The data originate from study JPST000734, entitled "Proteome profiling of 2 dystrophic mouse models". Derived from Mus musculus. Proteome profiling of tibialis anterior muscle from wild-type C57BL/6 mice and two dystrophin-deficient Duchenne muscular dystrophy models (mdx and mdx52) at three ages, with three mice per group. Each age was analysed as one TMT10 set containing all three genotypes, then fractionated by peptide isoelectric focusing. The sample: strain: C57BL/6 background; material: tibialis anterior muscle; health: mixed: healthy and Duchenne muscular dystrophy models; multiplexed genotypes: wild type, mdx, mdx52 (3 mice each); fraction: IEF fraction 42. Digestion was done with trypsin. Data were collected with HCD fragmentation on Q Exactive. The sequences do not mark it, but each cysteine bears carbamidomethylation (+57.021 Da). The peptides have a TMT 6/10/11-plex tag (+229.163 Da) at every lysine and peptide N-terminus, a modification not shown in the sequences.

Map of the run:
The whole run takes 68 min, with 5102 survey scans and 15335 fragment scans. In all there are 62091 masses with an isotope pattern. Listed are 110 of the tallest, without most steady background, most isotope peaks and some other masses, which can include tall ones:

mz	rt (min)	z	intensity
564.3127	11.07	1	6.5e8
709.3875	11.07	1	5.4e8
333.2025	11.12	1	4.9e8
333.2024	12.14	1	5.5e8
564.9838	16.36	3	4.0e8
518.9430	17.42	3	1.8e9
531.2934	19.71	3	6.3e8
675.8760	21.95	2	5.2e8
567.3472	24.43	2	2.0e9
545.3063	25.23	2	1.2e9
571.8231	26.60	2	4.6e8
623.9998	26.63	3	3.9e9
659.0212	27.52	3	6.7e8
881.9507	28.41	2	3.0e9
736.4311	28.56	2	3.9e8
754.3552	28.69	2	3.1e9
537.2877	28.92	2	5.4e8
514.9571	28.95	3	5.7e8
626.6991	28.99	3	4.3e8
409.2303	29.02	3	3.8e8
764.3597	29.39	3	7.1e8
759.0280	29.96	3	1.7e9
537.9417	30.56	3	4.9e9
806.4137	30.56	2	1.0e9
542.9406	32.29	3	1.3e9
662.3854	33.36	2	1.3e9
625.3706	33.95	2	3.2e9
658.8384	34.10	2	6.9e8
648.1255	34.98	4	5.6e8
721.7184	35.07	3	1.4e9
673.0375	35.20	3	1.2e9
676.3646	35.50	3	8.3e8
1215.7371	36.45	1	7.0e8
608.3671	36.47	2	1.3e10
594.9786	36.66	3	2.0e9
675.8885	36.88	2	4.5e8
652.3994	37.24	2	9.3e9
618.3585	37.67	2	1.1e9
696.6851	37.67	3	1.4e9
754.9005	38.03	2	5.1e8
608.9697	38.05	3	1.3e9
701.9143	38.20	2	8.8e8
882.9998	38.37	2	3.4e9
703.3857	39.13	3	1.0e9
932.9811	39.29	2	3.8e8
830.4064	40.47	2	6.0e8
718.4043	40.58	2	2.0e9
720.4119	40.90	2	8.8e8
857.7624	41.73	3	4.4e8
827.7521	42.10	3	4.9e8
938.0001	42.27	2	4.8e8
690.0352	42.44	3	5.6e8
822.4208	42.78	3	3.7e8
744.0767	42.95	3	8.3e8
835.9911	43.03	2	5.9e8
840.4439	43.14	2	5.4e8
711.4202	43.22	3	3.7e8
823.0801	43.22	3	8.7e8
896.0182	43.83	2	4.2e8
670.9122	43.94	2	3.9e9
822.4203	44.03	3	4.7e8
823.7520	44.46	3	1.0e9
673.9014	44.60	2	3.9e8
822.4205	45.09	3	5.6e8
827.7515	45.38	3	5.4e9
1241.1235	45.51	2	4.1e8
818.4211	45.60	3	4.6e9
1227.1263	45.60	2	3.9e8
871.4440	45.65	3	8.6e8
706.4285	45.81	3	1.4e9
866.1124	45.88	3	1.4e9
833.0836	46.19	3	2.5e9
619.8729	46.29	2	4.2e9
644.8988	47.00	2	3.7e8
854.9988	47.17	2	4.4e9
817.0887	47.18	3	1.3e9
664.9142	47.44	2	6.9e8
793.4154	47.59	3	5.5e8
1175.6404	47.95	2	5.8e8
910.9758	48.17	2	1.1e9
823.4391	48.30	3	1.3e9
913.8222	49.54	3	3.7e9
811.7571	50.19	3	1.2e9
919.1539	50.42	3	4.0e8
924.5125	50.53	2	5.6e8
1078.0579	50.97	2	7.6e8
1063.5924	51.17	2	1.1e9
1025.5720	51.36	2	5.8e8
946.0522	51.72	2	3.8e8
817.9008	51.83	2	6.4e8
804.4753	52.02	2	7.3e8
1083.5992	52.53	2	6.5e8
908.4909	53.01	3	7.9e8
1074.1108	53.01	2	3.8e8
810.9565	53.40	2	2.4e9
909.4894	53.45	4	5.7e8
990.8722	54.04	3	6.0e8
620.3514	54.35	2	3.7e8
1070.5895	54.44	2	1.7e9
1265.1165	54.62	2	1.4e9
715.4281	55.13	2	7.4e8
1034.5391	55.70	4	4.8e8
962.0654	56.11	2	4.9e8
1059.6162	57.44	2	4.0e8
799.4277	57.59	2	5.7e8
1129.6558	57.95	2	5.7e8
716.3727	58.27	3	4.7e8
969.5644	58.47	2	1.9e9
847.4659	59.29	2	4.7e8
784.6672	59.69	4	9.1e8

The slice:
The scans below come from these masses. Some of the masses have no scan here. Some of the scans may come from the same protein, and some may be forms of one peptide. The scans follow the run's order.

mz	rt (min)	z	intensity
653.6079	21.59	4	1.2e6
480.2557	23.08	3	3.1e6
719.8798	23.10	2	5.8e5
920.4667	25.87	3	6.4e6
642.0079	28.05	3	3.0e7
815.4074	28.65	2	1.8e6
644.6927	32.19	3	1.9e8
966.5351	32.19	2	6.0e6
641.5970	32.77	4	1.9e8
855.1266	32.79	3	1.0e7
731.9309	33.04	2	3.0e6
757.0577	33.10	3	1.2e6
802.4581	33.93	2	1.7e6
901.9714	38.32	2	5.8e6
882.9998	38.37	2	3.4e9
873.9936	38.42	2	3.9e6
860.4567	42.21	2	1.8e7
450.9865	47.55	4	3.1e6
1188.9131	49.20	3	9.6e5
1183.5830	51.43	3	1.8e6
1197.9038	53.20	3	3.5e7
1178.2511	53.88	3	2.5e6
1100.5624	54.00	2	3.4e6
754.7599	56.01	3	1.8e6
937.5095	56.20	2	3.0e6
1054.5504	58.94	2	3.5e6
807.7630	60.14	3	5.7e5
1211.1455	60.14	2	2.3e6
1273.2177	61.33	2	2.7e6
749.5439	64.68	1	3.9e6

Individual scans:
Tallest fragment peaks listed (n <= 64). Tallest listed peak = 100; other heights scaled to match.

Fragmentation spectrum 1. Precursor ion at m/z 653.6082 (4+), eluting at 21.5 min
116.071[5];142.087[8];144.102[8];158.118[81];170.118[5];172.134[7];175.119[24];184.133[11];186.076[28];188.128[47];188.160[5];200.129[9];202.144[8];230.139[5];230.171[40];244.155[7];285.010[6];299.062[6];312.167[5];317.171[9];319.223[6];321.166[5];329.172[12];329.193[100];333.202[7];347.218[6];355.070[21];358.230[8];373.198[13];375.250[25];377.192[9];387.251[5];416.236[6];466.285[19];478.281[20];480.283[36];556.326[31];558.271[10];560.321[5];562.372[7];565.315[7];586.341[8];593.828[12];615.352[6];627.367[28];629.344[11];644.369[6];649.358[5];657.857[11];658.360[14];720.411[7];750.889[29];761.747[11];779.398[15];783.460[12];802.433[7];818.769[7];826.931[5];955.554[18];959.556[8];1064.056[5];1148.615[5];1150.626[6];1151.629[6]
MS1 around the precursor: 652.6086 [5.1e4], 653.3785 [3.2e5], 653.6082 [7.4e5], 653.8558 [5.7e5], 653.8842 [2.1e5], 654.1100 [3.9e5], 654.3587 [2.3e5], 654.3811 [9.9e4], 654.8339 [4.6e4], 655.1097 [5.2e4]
Shortlist: {"GEKGEP[+15.9949]GGAGADGVPGKDGPR": 0.75}
Fragment annotation: 175.119 y1+ +R; 329.193 y3+ +GP; 955.554 y7+; 478.281 y7++; 556.326 y9++ +GV; 649.358 y11++ +AD; 826.931 y16++; 416.236 b2+ +GE; 387.251 b3++ +K; 959.556 b5+ +GE; 480.283 b5++; 565.315 b7++ +P[+15.9949]G; 593.828 b8++ +G; 629.344 b9++ +A; 657.857 b10++ +G; 750.889 b12++ +AD; 779.398 b13++ +G; 761.747 b18+++; 312.167 y3-NH3+; 627.367 int(PGKD); 230.171 whole tag; 658.360 b10++ 13C

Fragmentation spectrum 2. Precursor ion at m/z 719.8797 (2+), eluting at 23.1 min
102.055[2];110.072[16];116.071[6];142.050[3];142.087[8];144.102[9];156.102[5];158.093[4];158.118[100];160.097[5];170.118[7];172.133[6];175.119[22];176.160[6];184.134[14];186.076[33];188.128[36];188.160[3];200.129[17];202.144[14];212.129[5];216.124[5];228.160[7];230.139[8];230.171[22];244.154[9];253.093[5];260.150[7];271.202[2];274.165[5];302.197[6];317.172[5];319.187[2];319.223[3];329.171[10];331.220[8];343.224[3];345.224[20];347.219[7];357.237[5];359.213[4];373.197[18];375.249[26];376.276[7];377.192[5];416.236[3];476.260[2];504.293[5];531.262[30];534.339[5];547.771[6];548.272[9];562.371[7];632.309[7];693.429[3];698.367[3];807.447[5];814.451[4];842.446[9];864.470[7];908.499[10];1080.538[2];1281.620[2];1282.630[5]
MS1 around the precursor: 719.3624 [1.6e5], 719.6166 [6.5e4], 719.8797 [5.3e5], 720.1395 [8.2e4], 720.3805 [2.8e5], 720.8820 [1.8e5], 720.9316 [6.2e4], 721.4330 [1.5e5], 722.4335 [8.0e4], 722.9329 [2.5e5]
Shortlist: {"EGDTPLHDAVR": 0.99}
Fragment annotation: 175.119 y1+ +R; 345.224 y3+ +AV; 807.447 y7+; 908.499 y8+ +T; 1080.538 y10+ +GD; 359.213 b1+ +E; 416.236 b2+ +G; 531.262 b3+ +D; 632.309 b4+ +T; 842.446 b6+ +PL; 547.771 b8++ +HD; 158.093 y1-NH3+; 331.220 a1+; 814.451 a6+; 102.055 Imm-E; 110.072 Imm-H; 230.171 whole tag

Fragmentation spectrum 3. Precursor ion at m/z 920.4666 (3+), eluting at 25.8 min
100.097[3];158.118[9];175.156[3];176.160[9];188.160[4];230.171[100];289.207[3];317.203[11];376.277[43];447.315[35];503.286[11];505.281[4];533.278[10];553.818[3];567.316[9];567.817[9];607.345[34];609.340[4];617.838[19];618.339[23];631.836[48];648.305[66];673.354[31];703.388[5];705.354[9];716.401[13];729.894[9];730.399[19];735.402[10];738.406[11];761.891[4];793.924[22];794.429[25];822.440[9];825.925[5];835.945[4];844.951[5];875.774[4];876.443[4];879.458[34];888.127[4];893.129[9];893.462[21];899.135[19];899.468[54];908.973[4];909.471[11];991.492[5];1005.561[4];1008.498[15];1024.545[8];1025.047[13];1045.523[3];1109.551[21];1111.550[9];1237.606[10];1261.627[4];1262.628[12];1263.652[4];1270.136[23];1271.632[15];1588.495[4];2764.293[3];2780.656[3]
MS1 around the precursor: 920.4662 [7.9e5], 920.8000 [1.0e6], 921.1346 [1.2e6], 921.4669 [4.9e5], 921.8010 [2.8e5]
Shortlist: {"SSEDKQEM[+15.9949]LQTEGSQCAK": 0.99}
Fragment annotation: 376.277 y1+ +K; 447.315 y2+ +A; 607.345 y3+ +C; 735.402 y4+ +Q; 822.440 y5+ +S; 879.458 y6+ +G; 1008.498 y7+ +E; 1109.551 y8+ +T; 1237.606 y9+ +Q; 317.203 b1+ +S; 533.278 b3+ +SE; 648.305 b4+ +D; 1005.561 b5+ +K; 503.286 b5++; 567.316 b6++ +Q; 631.836 b7++ +E; 705.354 b8++ +M[+15.9949]; 761.891 b9++ +L; 825.925 b10++ +Q; 876.443 b11++ +T; 289.207 a1+; 505.281 a3+; 899.135 precursor-CH4SO+++; 730.399 int(EDKQ); 230.171 whole tag; 567.817 b6++ 13C; 899.468 precursor-CH4SO+++ 13C

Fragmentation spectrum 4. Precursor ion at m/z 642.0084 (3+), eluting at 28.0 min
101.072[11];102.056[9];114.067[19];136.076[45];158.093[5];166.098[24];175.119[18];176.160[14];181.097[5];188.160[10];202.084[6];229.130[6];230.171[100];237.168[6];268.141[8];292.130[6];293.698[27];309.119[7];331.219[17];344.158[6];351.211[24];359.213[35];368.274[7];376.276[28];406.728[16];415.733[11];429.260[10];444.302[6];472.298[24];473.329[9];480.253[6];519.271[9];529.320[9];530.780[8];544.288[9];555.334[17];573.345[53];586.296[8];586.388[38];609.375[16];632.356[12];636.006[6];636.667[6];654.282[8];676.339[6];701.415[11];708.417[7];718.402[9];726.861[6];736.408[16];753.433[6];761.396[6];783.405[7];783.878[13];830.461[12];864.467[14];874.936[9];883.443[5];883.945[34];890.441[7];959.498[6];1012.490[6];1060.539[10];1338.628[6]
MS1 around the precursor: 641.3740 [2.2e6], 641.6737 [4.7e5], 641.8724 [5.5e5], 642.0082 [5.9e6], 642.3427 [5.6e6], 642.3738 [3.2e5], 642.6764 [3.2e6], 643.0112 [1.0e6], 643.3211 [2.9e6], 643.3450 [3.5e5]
Shortlist: {"ELRHFISGDEPK plus a potassium ion in place of a proton (+37.956 Da), site not determined": 0.30, "EITAGAERVMFSDLR": 0.15}
Fragment annotation (top candidate): 376.276 y1+ +K; 473.329 y2+ +P; 237.168 y2++; 1012.490 y7+; 726.861 y10++ +RHF; 783.405 y11++ +L; 359.213 b1+ +E; 472.298 b2+ +L; 331.219 a1+; 444.302 a2+; 636.006 precursor-H2O+++; 102.056 Imm-E; 230.171 whole tag

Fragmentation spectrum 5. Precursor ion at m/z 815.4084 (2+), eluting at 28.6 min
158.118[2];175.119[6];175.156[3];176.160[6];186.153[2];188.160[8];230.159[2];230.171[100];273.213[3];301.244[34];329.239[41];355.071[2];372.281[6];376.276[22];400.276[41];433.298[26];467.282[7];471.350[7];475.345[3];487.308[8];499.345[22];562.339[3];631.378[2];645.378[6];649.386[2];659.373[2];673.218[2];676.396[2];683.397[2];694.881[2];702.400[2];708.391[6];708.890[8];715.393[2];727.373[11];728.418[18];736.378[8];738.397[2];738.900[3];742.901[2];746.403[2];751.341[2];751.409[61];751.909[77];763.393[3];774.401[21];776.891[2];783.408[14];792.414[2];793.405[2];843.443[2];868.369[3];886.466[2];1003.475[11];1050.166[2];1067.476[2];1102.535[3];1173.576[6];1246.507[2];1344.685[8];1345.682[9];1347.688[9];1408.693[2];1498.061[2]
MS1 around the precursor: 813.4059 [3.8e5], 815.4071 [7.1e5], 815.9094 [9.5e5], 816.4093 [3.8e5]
Shortlist: {"VAVCDM[+15.9949]M[+15.9949]EGK": 0.99}
Fragment annotation: 376.276 y1+ +K; 433.298 y2+ +G; 562.339 y3+ +E; 329.239 b1+ +V; 400.276 b2+ +A; 499.345 b3+ +V; 659.373 b4+ +C; 774.401 b5+ +D; 645.378 y4-CH4SO+; 792.414 y5-CH4SO+; 1067.476 y7-CH4SO+; 301.244 a1+; 372.281 a2+; 471.350 a3+; 631.378 a4+; 746.403 a5+; 783.408 precursor-CH4SO++; 230.171 whole tag

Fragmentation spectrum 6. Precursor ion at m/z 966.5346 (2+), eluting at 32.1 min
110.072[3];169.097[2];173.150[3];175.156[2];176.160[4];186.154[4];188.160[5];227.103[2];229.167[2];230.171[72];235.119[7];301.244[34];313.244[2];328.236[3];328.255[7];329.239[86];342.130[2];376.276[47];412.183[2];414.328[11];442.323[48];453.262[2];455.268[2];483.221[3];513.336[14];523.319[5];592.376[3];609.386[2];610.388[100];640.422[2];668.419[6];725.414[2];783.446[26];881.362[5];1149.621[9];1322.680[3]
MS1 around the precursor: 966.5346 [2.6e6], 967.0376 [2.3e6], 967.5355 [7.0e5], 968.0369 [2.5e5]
Shortlist: {"VIPEN[+0.9840]GPAAQDPHK": 0.99}
Fragment annotation: 376.276 y1+ +K; 513.336 y2+ +H; 610.388 y3+ +P; 725.414 y4+ +D; 1149.621 y9+; 329.239 b1+ +V; 442.323 b2+ +I; 668.419 b4+ +PE; 783.446 b5+ +N[+0.9840]; 1322.680 b11+; 592.376 y3-H2O+; 301.244 a1+; 414.328 a2+; 640.422 a4+; 169.097 int(PA); 227.103 int(PE); 235.119 int(PH); 342.130 int(PEN[+0.9840]); 412.183 int(AQDP); 483.221 int(PAAQD); 110.072 Imm-H; 230.171 whole tag

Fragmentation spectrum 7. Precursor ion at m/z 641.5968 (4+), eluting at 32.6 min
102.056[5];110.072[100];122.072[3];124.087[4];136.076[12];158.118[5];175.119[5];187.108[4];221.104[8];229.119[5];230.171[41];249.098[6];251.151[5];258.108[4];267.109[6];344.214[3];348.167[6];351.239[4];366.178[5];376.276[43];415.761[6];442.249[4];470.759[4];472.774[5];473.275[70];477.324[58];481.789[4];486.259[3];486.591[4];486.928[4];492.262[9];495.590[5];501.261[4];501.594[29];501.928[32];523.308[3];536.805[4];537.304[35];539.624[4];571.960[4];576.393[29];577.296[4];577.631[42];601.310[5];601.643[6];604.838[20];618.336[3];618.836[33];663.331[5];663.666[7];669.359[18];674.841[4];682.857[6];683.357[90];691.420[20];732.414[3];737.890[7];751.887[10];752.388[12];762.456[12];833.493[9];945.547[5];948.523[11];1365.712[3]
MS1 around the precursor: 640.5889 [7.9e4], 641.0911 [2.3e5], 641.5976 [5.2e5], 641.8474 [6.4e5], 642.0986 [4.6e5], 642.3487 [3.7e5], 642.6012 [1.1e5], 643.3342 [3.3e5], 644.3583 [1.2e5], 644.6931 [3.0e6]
Shortlist: {"NKEDQYEHLDAADVTK": 0.99}
Fragment annotation: 376.276 y1+ +K; 477.324 y2+ +T; 576.393 y3+ +V; 691.420 y4+ +D; 762.456 y5+ +A; 833.493 y6+ +A; 948.523 y7+ +D; 344.214 b1+ +N; 351.239 b2++ +K; 415.761 b3++ +E; 945.547 b4+ +D; 473.275 b4++; 537.304 b5++ +Q; 618.836 b6++ +Y; 1365.712 b7+ +E; 683.357 b7++; 751.887 b8++ +H; 501.594 b8+++; 577.631 b10+++ +LD; 601.310 b11+++ +A; 663.331 b13+++ +AD; 674.841 b7-NH3++; 229.119 int(LD); 249.098 int(EH-H2O); 251.151 int(HL); 258.108 int(DAA); 267.109 int(EH); 366.178 int(HLD); 102.056 Imm-E; 110.072 Imm-H; 136.076 Imm-Y; 230.171 whole tag; 501.928 b8+++ 13C; 601.643 b11+++ 13C; 663.666 b13+++ 13C; 752.388 b8++ 13C

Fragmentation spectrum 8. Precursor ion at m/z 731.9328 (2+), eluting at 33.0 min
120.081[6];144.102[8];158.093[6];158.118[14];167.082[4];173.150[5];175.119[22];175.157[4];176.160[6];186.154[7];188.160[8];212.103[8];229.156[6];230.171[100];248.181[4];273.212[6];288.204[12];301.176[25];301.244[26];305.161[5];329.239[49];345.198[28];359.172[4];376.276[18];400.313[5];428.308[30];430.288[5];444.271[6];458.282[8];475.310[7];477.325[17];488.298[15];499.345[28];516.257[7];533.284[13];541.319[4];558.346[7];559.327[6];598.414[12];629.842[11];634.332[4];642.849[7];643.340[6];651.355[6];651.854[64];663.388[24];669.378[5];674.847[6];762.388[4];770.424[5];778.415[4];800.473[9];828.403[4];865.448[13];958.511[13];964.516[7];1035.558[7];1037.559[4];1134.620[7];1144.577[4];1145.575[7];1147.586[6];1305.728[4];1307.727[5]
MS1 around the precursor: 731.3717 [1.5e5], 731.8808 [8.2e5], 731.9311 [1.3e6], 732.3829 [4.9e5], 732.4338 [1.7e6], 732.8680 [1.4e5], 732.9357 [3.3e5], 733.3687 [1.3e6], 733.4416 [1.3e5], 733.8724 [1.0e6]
Shortlist: {"VVAVSDGETK": 0.99}
Fragment annotation: 376.276 y1+ +K; 477.325 y2+ +T; 663.388 y4+ +GE; 778.415 y5+ +D; 865.448 y6+ +S; 964.516 y7+ +V; 1035.558 y8+ +A; 1134.620 y9+ +V; 329.239 b1+ +V; 428.308 b2+ +V; 499.345 b3+ +A; 598.414 b4+ +V; 800.473 b6+ +SD; 301.244 a1+; 400.313 a2+; 230.171 whole tag

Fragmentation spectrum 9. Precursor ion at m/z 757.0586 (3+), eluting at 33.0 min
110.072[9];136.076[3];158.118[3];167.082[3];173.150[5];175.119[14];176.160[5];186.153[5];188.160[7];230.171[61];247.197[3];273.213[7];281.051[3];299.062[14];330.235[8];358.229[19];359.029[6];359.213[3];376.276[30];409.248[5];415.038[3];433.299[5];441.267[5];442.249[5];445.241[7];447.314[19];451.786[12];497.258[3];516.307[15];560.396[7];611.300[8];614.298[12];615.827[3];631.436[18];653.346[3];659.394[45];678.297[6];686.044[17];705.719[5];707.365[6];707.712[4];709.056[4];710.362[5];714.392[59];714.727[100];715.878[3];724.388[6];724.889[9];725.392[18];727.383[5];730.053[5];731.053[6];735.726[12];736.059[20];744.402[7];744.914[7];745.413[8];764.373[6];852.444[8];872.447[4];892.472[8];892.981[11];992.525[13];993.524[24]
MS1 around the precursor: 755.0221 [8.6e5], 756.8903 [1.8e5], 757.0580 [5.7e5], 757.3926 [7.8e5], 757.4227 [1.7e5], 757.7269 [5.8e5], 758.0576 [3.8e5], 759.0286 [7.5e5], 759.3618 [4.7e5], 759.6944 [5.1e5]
Shortlist: {"QM[+15.9949]M[+15.9949]ELSQEERDALAK": 0.99}
Fragment annotation: 376.276 y1+ +K; 447.314 y2+ +A; 560.396 y3+ +L; 631.436 y4+ +A; 451.786 y6++ +RD; 516.307 y7++ +E; 744.914 y11++; 358.229 b1+ +Q; 441.267 b2-CH4SO+; 330.235 a1+; 735.726 precursor-CH4SO+++; 230.171 whole tag; 736.059 precursor-CH4SO+++ 13C; 745.413 y11++ 13C

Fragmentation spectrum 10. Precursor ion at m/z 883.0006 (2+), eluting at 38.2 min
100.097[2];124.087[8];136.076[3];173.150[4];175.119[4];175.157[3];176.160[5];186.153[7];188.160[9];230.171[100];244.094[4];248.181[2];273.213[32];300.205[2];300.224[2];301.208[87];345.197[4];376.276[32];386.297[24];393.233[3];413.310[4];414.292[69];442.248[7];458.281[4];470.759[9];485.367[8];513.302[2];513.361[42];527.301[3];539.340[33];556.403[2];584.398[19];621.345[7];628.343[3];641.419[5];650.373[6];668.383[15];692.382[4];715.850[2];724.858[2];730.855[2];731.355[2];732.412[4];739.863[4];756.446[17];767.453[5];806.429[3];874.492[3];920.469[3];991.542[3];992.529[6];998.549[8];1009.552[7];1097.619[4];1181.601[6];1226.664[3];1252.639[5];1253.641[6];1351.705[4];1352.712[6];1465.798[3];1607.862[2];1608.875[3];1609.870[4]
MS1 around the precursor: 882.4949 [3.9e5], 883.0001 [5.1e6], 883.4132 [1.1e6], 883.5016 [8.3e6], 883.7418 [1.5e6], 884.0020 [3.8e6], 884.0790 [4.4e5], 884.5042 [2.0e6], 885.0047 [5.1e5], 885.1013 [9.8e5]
Shortlist: {"AIVAGDQNVEYK": 0.99}
Fragment annotation: 376.276 y1+ +K; 539.340 y2+ +Y; 668.383 y3+ +E; 767.453 y4+ +V; 1009.552 y6+ +QN; 1181.601 y8+ +GD; 1252.639 y9+ +A; 1351.705 y10+ +V; 301.208 b1+ +A; 414.292 b2+ +I; 513.361 b3+ +V; 584.398 b4+ +A; 641.419 b5+ +G; 756.446 b6+ +D; 998.549 b8+ +QN; 1097.619 b9+ +V; 1226.664 b10+ +E; 650.373 y3-H2O+; 991.542 y6-H2O+; 992.529 y6-NH3+; 273.213 a1+; 386.297 a2+; 485.367 a3+; 556.403 a4+; 874.492 precursor-NH3++; 244.094 int(DQ); 136.076 Imm-Y; 230.171 whole tag; 1253.641 y9+ 13C; 1352.712 y10+ 13C

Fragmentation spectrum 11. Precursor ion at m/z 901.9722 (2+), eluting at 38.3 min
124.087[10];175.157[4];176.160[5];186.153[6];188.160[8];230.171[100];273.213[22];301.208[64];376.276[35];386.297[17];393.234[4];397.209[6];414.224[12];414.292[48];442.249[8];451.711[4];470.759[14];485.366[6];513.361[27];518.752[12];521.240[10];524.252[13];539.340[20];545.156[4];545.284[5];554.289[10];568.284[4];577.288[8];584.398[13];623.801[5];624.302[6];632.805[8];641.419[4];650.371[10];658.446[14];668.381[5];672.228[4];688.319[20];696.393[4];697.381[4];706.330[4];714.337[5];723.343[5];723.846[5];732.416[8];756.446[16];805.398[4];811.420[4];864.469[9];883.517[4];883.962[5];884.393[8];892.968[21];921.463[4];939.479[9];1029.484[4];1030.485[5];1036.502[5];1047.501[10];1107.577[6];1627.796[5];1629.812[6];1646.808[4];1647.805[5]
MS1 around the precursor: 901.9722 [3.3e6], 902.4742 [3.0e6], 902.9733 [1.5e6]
Shortlist: no confident match

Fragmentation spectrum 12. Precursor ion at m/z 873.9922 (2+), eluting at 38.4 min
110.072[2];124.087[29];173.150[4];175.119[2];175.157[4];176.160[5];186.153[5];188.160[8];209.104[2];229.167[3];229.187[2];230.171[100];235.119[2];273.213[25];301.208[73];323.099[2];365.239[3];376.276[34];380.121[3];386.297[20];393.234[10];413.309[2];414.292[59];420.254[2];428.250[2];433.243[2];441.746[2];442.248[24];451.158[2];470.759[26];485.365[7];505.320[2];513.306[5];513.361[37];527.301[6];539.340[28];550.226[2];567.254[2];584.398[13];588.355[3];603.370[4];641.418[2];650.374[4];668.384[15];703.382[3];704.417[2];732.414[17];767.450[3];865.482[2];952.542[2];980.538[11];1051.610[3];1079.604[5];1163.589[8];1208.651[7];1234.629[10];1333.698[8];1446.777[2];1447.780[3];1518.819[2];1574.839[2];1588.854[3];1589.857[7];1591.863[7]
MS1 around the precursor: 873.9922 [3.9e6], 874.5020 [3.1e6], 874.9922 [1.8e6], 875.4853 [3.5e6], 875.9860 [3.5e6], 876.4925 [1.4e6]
Against scan 10, this peptide measures about 18.02 Da lighter. Recurring here: scan 10's b2+, b3+, b4+, b5+, y1+, y2+, y3+ and y4+. Shifted by that mass: that scan's b8+ to 980.538, b9+ to 1079.604, b10+ to 1208.651, y8+ to 1163.589, y9+ to 1234.629.
Shortlist: {"AIVAGD[-18.0106]QNVEYK": 0.85}
Fragment annotation: 376.276 y1+ +K; 539.340 y2+ +Y; 668.384 y3+ +E; 767.450 y4+ +V; 1163.589 y8+; 1234.629 y9+ +A; 1333.698 y10+ +V; 1446.777 y11+ +I; 301.208 b1+ +A; 414.292 b2+ +I; 513.361 b3+ +V; 584.398 b4+ +A; 641.418 b5+ +G; 980.538 b8+ +D[-18.0106]QN; 1079.604 b9+ +V; 1208.651 b10+ +E; 650.374 y3-H2O+; 273.213 a1+; 386.297 a2+; 485.365 a3+; 952.542 a8+; 1051.610 a9+; 865.482 precursor-NH3++; 230.171 whole tag; 1447.780 y11+ 13C

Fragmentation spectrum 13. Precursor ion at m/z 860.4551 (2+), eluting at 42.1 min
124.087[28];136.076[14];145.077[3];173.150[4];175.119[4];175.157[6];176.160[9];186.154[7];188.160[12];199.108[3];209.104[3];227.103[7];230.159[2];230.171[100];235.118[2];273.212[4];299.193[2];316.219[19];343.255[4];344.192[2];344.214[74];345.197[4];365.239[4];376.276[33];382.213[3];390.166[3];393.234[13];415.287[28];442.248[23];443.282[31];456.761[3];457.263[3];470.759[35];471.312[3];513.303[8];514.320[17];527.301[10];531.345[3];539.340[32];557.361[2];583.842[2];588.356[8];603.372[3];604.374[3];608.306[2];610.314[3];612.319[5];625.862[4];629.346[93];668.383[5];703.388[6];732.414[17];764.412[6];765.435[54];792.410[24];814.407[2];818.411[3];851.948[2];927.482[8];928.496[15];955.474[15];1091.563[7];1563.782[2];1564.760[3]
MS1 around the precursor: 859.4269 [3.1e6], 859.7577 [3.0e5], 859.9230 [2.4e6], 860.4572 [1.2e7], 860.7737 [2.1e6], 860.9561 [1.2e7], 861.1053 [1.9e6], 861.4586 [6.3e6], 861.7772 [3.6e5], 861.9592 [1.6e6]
Shortlist: {"NVADYYPEYK": 0.99}
Fragment annotation: 376.276 y1+ +K; 539.340 y2+ +Y; 668.383 y3+ +E; 765.435 y4+ +P; 928.496 y5+ +Y; 1091.563 y6+ +Y; 344.214 b1+ +N; 443.282 b2+ +V; 514.320 b3+ +A; 629.346 b4+ +D; 792.410 b5+ +Y; 955.474 b6+ +Y; 612.319 b4-NH3+; 316.219 a1+; 415.287 a2+; 764.412 a5+; 927.482 a6+; 851.948 precursor-NH3++; 199.108 int(PE-CO); 227.103 int(PE); 390.166 int(YPE); 136.076 Imm-Y; 230.171 whole tag

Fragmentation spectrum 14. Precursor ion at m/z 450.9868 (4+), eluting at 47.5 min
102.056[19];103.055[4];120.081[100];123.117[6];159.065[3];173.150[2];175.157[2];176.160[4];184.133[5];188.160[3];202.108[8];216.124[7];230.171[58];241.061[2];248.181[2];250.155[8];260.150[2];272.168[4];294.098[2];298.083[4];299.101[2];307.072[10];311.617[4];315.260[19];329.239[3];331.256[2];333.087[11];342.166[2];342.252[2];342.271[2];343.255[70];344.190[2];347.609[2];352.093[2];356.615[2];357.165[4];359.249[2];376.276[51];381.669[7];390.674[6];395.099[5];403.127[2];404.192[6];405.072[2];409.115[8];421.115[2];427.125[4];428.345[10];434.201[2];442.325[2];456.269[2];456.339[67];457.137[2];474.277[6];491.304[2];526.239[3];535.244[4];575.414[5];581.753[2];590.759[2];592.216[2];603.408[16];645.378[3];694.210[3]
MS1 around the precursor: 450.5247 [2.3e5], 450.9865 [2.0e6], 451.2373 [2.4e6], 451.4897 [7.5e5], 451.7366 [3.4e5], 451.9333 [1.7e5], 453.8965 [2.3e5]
Shortlist: {"LLFEGAGSNPGDK, carrying a calcium ion in place of two protons (+37.947 Da) at an undetermined site": 0.90}
Fragment annotation: 376.276 y1+ +K; 342.166 y4++ +PGD[+37.9469]; 535.244 y9++; 343.255 b1+ +L; 456.339 b2+ +L; 603.408 b3+ +F; 359.249 y1-NH3+; 390.674 y5-NH3++; 526.239 y9-H2O++; 590.759 y10-H2O++; 315.260 a1+; 428.345 a2+; 575.414 a3+; 102.056 Imm-E; 120.081 Imm-F; 230.171 whole tag

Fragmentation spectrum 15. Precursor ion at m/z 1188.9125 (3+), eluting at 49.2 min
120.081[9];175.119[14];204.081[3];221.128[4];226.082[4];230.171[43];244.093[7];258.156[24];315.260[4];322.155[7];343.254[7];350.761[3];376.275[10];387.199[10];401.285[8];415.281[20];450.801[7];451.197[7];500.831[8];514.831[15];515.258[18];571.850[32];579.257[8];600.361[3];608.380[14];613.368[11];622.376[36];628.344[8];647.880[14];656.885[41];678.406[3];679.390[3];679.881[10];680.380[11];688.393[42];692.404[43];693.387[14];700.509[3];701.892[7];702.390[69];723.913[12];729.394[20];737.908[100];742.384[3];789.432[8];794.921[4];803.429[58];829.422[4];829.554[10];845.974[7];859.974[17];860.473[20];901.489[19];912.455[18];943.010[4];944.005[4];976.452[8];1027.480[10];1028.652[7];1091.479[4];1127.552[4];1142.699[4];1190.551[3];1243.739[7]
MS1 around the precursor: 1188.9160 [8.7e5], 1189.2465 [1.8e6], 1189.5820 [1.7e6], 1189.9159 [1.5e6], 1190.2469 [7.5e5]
Shortlist: {"LKEAQNTCAMLTTFNEVDM[+15.9949]SNIQEM[+15.9949]R": 0.99}
Fragment annotation: 175.119 y1+ +R; 322.155 y2+ +M[+15.9949]; 451.197 y3+ +E; 579.257 y4+ +Q; 343.254 b1+ +L; 700.509 b2+ +K; 350.761 b2++; 829.554 b3+ +E; 415.281 b3++; 450.801 b4++ +A; 1028.652 b5+ +Q; 514.831 b5++; 1142.699 b6+ +N; 571.850 b6++; 1243.739 b7+ +T; 622.376 b7++; 702.390 b8++ +C; 737.908 b9++ +A; 803.429 b10++ +M; 859.974 b11++ +L; 258.156 y2-CH4SO+; 387.199 y3-CH4SO+; 515.258 y4-CH4SO+; 628.344 y5-CH4SO+; 742.384 y6-CH4SO+; 829.422 y7-CH4SO+; 976.452 y8-CH4SO+; 1091.479 y9-CH4SO+; 1190.551 y10-CH4SO+; 613.368 b7-H2O++; 693.387 b8-H2O++; 729.394 b9-NH3++; 794.921 b10-NH3++; 901.489 b12-H2O++; 315.260 a1+; 226.082 int(NE-H2O); 244.093 int(NE); 120.081 Imm-F; 230.171 whole tag; 860.473 b11++ 13C

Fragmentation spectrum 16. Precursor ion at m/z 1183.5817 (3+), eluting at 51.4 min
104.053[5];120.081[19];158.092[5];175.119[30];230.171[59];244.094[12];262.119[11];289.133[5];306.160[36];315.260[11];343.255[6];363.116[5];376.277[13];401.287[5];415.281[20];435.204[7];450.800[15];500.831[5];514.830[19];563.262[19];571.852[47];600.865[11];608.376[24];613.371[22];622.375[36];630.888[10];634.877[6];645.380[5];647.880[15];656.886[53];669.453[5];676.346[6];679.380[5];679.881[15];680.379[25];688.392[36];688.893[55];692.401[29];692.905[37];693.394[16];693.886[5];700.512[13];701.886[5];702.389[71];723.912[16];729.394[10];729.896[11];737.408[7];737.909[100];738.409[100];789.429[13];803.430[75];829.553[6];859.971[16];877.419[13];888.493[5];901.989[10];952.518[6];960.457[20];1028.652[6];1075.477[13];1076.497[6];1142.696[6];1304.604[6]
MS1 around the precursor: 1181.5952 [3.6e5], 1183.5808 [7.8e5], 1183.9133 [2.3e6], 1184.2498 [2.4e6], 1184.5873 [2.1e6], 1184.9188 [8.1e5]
Compared with scan 15, the neutral mass is about 15.99 Da lighter. Recurring here: that scan's b6+, b6++, b7++, b8++, b9++, b10++, b11++ and y1+. Moved by the same mass: scan 15's y2+ to 306.160, y3+ to 435.204, y4+ to 563.262.
Shortlist: {"LKEAQNTCAMLTTFNEVDM[+15.9949]SNIQEMR": 0.99}
Fragment annotation: 175.119 y1+ +R; 306.160 y2+ +M; 435.204 y3+ +E; 563.262 y4+ +Q; 676.346 y5+ +I; 877.419 y7+ +SN; 343.255 b1+ +L; 700.512 b2+ +K; 829.553 b3+ +E; 415.281 b3++; 450.800 b4++ +A; 1028.652 b5+ +Q; 514.830 b5++; 1142.696 b6+ +N; 571.852 b6++; 622.375 b7++ +T; 702.389 b8++ +C; 737.909 b9++ +A; 803.430 b10++ +M; 859.971 b11++ +L; 158.092 y1-NH3+; 289.133 y2-NH3+; 960.457 y8-CH4SO+; 613.371 b7-H2O++; 729.394 b9-NH3++; 901.989 b12-NH3++; 315.260 a1+; 244.094 int(NE); 262.119 int(FN); 363.116 int(CAM); 104.053 Imm-M; 120.081 Imm-F; 230.171 whole tag; 729.896 b9-NH3++ 13C; 738.409 b9++ 13C

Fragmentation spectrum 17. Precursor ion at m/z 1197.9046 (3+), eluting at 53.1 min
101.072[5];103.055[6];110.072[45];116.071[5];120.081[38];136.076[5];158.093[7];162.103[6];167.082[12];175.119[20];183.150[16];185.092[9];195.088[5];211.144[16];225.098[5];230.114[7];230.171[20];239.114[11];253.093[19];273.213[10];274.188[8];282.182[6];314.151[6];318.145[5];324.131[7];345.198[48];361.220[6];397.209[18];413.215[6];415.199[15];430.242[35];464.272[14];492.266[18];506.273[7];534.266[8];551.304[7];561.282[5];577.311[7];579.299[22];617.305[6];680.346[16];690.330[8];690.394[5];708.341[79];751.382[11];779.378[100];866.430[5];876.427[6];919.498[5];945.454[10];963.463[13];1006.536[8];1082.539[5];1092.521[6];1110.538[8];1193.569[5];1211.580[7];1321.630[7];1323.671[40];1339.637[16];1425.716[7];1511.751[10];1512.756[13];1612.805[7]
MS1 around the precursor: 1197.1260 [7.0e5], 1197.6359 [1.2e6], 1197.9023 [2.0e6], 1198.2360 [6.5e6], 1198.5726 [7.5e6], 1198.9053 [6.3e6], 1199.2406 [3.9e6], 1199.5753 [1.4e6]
Shortlist: unassigned

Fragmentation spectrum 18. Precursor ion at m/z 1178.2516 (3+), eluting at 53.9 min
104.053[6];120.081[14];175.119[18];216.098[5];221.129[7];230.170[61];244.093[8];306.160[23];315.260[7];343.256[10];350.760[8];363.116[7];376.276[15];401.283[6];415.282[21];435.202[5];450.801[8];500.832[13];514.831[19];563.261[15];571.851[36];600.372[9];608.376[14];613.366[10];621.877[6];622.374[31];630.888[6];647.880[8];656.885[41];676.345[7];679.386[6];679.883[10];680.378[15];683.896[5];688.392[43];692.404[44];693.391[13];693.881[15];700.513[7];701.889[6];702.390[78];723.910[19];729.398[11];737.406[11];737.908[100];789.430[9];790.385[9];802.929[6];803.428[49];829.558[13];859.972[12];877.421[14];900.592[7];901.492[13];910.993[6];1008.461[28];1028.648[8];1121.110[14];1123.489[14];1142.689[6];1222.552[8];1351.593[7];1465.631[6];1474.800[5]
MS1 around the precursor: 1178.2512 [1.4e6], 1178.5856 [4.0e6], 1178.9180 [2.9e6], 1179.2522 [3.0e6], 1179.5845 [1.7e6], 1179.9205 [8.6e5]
Relative to scan 16, the neutral mass is about 15.99 Da lighter. Recurring here: that scan's b10++, b11++, y1+, y2+, y3+, y4+, y5+ and y7+.
Shortlist: {"LKEAQNTCAMLTTFNEVDMSNIQEMR": 0.99}
Fragment annotation: 175.119 y1+ +R; 306.160 y2+ +M; 435.202 y3+ +E; 563.261 y4+ +Q; 676.345 y5+ +I; 790.385 y6+ +N; 877.421 y7+ +S; 1008.461 y8+ +M; 1123.489 y9+ +D; 1222.552 y10+ +V; 1351.593 y11+ +E; 1465.631 y12+ +N; 343.256 b1+ +L; 700.513 b2+ +K; 350.760 b2++; 829.558 b3+ +E; 415.282 b3++; 900.592 b4+ +A; 450.801 b4++; 1028.648 b5+ +Q; 514.831 b5++; 1142.689 b6+ +N; 571.851 b6++; 622.374 b7++ +T; 702.390 b8++ +C; 1474.800 b9+ +A; 737.908 b9++; 803.428 b10++ +M; 859.972 b11++ +L; 613.366 b7-H2O++; 693.391 b8-H2O++; 693.881 b8-NH3++; 729.398 b9-NH3++; 901.492 b12-H2O++; 315.260 a1+; 216.098 int(NT); 244.093 int(NE); 363.116 int(CAM); 104.053 Imm-M; 120.081 Imm-F; 230.170 whole tag

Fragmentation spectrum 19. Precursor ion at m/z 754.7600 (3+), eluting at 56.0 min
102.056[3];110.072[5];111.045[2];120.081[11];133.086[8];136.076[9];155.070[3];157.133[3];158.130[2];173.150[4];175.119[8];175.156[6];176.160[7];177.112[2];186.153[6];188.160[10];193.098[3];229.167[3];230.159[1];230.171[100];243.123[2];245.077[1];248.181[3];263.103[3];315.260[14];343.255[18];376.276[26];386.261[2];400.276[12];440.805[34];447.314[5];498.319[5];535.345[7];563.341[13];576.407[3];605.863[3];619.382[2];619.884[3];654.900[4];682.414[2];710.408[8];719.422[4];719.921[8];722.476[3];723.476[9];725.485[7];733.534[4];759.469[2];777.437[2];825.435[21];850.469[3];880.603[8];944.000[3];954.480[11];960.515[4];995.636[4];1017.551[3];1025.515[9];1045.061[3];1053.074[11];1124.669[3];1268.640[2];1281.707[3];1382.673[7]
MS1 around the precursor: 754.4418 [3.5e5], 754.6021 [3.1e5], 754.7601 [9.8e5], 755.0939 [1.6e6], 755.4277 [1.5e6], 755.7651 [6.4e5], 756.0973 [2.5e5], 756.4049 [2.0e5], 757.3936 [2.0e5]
Shortlist: {"LGYFDEALEDFKK": 0.99}
Fragment annotation: 376.276 y1+ +K; 733.534 y2+ +K; 880.603 y3+ +F; 440.805 y3++; 995.636 y4+ +D; 498.319 y4++; 1124.669 y5+ +E; 619.382 y6++ +L; 654.900 y7++ +A; 719.422 y8++ +E; 850.469 y10++ +FD; 960.515 y12++ +GY; 343.255 b1+ +L; 400.276 b2+ +G; 563.341 b3+ +Y; 710.408 b4+ +F; 825.435 b5+ +D; 954.480 b6+ +E; 1025.515 b7+ +A; 1382.673 b10+ +LED; 944.000 b12++ +FK; 315.260 a1+; 535.345 a3+; 682.414 a4+; 245.077 int(DE); 263.103 int(FD); 102.056 Imm-E; 120.081 Imm-F; 136.076 Imm-Y; 230.171 whole tag; 619.884 y6++ 13C; 719.921 y8++ 13C

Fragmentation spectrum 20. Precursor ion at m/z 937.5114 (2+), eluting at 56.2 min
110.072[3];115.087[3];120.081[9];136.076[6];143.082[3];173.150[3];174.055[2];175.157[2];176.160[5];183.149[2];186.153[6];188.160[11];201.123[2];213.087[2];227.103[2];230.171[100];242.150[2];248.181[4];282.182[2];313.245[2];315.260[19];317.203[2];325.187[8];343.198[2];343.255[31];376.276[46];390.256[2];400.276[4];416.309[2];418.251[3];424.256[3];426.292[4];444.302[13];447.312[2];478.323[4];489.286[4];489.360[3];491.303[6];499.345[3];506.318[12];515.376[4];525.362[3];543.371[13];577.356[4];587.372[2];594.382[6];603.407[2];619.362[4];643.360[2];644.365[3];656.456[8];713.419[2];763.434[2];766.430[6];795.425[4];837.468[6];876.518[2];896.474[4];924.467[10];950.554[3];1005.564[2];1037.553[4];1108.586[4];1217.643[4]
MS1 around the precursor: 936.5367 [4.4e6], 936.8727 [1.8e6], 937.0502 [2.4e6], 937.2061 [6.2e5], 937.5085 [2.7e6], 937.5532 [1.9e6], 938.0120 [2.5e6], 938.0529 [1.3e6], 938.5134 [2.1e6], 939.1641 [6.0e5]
Shortlist: {"LYAW[+31.9898]ELAFQDK": 0.90}
Fragment annotation: 376.276 y1+ +K; 491.303 y2+ +D; 619.362 y3+ +Q; 766.430 y4+ +F; 837.468 y5+ +A; 950.554 y6+ +L; 343.255 b1+ +L; 506.318 b2+ +Y; 577.356 b3+ +A; 795.425 b4+ +W[+31.9898]; 924.467 b5+ +E; 1037.553 b6+ +L; 1108.586 b7+ +A; 315.260 a1+; 478.323 a2+; 896.474 a5+; 120.081 Imm-F; 136.076 Imm-Y; 230.171 whole tag

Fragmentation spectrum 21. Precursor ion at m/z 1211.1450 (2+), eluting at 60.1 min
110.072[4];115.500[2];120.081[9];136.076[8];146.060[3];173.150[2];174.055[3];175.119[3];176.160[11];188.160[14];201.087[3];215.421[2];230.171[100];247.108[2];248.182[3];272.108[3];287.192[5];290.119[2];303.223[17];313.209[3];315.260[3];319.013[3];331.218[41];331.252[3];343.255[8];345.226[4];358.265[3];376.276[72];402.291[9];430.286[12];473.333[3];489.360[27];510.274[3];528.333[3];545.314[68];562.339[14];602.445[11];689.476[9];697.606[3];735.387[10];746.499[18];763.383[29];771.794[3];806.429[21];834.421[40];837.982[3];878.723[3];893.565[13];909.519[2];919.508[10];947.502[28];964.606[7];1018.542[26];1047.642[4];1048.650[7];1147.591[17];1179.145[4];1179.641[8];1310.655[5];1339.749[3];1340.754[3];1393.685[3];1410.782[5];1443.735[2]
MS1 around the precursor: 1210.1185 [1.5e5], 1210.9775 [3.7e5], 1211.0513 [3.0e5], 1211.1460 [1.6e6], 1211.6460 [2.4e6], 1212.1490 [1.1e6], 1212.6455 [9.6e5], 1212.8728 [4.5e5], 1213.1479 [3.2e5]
Shortlist: {"TVDW[+31.9898]ALAEYM[+15.9949]AFGSLLK": 0.90}
Fragment annotation: 376.276 y1+ +K; 489.360 y2+ +L; 602.445 y3+ +L; 689.476 y4+ +S; 746.499 y5+ +G; 893.565 y6+ +F; 964.606 y7+ +A; 331.218 b1+ +T; 430.286 b2+ +V; 545.314 b3+ +D; 763.383 b4+ +W[+31.9898]; 834.421 b5+ +A; 947.502 b6+ +L; 1018.542 b7+ +A; 1147.591 b8+ +E; 1310.655 b9+ +Y; 358.265 y1-H2O+; 1047.642 y8-CH4SO+; 1339.749 y10-CH4SO+; 1410.782 y11-CH4SO+; 1393.685 b10-CH4SO+; 303.223 a1+; 402.291 a2+; 735.387 a4+; 806.429 a5+; 919.508 a6+; 1179.145 precursor-CH4SO++; 201.087 int(AE); 120.081 Imm-F; 136.076 Imm-Y; 230.171 whole tag; 1179.641 precursor-CH4SO++ 13C; 1340.754 y10-CH4SO+ 13C

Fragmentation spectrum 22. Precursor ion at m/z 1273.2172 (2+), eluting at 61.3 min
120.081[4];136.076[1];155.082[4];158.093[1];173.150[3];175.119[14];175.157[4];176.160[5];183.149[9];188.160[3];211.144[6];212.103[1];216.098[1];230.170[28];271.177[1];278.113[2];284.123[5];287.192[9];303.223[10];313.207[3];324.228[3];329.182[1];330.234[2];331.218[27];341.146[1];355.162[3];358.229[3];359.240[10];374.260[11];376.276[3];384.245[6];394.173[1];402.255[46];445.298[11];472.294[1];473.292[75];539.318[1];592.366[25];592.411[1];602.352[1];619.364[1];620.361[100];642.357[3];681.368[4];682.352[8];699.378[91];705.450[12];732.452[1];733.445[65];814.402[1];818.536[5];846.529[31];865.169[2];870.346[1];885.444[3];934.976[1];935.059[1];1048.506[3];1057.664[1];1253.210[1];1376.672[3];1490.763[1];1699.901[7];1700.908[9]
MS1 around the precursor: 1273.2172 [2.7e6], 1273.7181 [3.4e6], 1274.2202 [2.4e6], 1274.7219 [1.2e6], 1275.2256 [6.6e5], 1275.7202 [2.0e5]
Shortlist: {"TAAFLLPILSQIYADGPGEALR": 0.99}
Fragment annotation: 175.119 y1+ +R; 359.240 y3+ +AL; 642.357 y6+ +PGE; 699.378 y7+ +G; 814.402 y8+ +D; 885.444 y9+ +A; 1048.506 y10+ +Y; 1376.672 y13+ +SQI; 1699.901 y16+ +PIL; 331.218 b1+ +T; 402.255 b2+ +A; 473.292 b3+ +A; 620.361 b4+ +F; 733.445 b5+ +L; 846.529 b6+ +L; 158.093 y1-NH3+; 271.177 y2-NH3+; 681.368 y7-H2O+; 682.352 y7-NH3+; 384.245 b2-H2O+; 602.352 b4-H2O+; 303.223 a1+; 374.260 a2+; 445.298 a3+; 592.366 a4+; 705.450 a5+; 818.536 a6+; 155.082 int(GP); 183.149 int(LP-CO); 211.144 int(LP); 212.103 int(GPG); 216.098 int(SQ); 284.123 int(PGE); 324.228 int(LLP); 329.182 int(LSQ); 341.146 int(ADGP); 355.162 int(PGEA); 539.318 int(PILSQ); 120.081 Imm-F; 136.076 Imm-Y; 230.170 whole tag; 1700.908 y16+ 13C

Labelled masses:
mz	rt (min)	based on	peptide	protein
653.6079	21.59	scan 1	GEKGEP[+15.9949]GGAGADGVPGKDGPR (uncertain)	Col3a1, if the peptide is right
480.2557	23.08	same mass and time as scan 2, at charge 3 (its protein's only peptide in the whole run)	EGDTPLHDAVR	Ankrd1 (rests on one peptide)
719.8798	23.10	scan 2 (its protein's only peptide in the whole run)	EGDTPLHDAVR	Ankrd1 (rests on one peptide)
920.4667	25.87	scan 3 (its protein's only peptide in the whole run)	SSEDKQEM[+15.9949]LQTEGSQCAK	Atp6v1h (rests on one peptide)
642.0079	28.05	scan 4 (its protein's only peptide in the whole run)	ELRHFISGDEPK + a potassium ion in place of a proton (+37.956 Da) (site open) (only a guess)	Cnp, if the peptide is right (rests on one peptide)
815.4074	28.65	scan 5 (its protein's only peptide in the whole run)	VAVCDM[+15.9949]M[+15.9949]EGK	Ube2z (rests on one peptide)
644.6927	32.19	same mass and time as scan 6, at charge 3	VIPEN[+0.9840]GPAAQDPHK	Ogdh
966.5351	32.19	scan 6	VIPEN[+0.9840]GPAAQDPHK	Ogdh
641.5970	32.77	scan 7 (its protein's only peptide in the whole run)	NKEDQYEHLDAADVTK	Hspa4 (rests on one peptide)
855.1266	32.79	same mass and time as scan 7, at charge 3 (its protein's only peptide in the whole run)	NKEDQYEHLDAADVTK	Hspa4 (rests on one peptide)
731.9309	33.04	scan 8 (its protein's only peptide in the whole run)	VVAVSDGETK	Xrn1 (rests on one peptide)
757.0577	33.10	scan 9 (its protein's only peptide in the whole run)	QM[+15.9949]M[+15.9949]ELSQEERDALAK	Fbxo40 (rests on one peptide)
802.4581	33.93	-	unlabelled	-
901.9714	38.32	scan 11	unlabelled	-
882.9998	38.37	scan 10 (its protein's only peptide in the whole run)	AIVAGDQNVEYK	Fhl1 (rests on one peptide)
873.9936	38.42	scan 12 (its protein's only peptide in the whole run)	AIVAGD[-18.0106]QNVEYK	Fhl1 (rests on one peptide)
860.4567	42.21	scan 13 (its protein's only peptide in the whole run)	NVADYYPEYK	Atp6v0d1 (rests on one peptide)
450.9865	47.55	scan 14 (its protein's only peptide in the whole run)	LLFEGAGSNPGDK plus a calcium ion in place of two protons (+37.947 Da), site not determined	Atp6v0d1 (rests on one peptide)
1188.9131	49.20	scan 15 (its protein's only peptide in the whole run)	LKEAQNTCAMLTTFNEVDM[+15.9949]SNIQEM[+15.9949]R	Dlst (rests on one peptide)
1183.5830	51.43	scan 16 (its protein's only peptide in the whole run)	LKEAQNTCAMLTTFNEVDM[+15.9949]SNIQEMR	Dlst (rests on one peptide)
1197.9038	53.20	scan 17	unlabelled	-
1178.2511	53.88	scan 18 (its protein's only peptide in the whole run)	LKEAQNTCAMLTTFNEVDMSNIQEMR	Dlst (rests on one peptide)
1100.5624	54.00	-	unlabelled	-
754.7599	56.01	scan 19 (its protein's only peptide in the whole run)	LGYFDEALEDFKK	Ttc32 (rests on one peptide)
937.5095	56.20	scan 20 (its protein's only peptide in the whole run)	LYAW[+31.9898]ELAFQDK	Abcc1 (rests on one peptide)
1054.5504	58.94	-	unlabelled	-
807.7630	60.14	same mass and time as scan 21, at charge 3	TVDW[+31.9898]ALAEYM[+15.9949]AFGSLLK	Ogdh
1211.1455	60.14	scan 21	TVDW[+31.9898]ALAEYM[+15.9949]AFGSLLK	Ogdh
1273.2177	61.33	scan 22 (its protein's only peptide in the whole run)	TAAFLLPILSQIYADGPGEALR	Ddx3x (rests on one peptide)
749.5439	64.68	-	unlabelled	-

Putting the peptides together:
- Scans 6 and 21: 2 peptides of 2-oxoglutarate dehydrogenase complex component E1 (Ogdh, Q60597). These scans cover residues 650-666 and 884-897 of its 1023 residues.
- Scans 13 and 14: 2 peptides of V-type proton ATPase subunit d 1 (Atp6v0d1, P51863). These scans cover residues 266-288 of its 351 residues.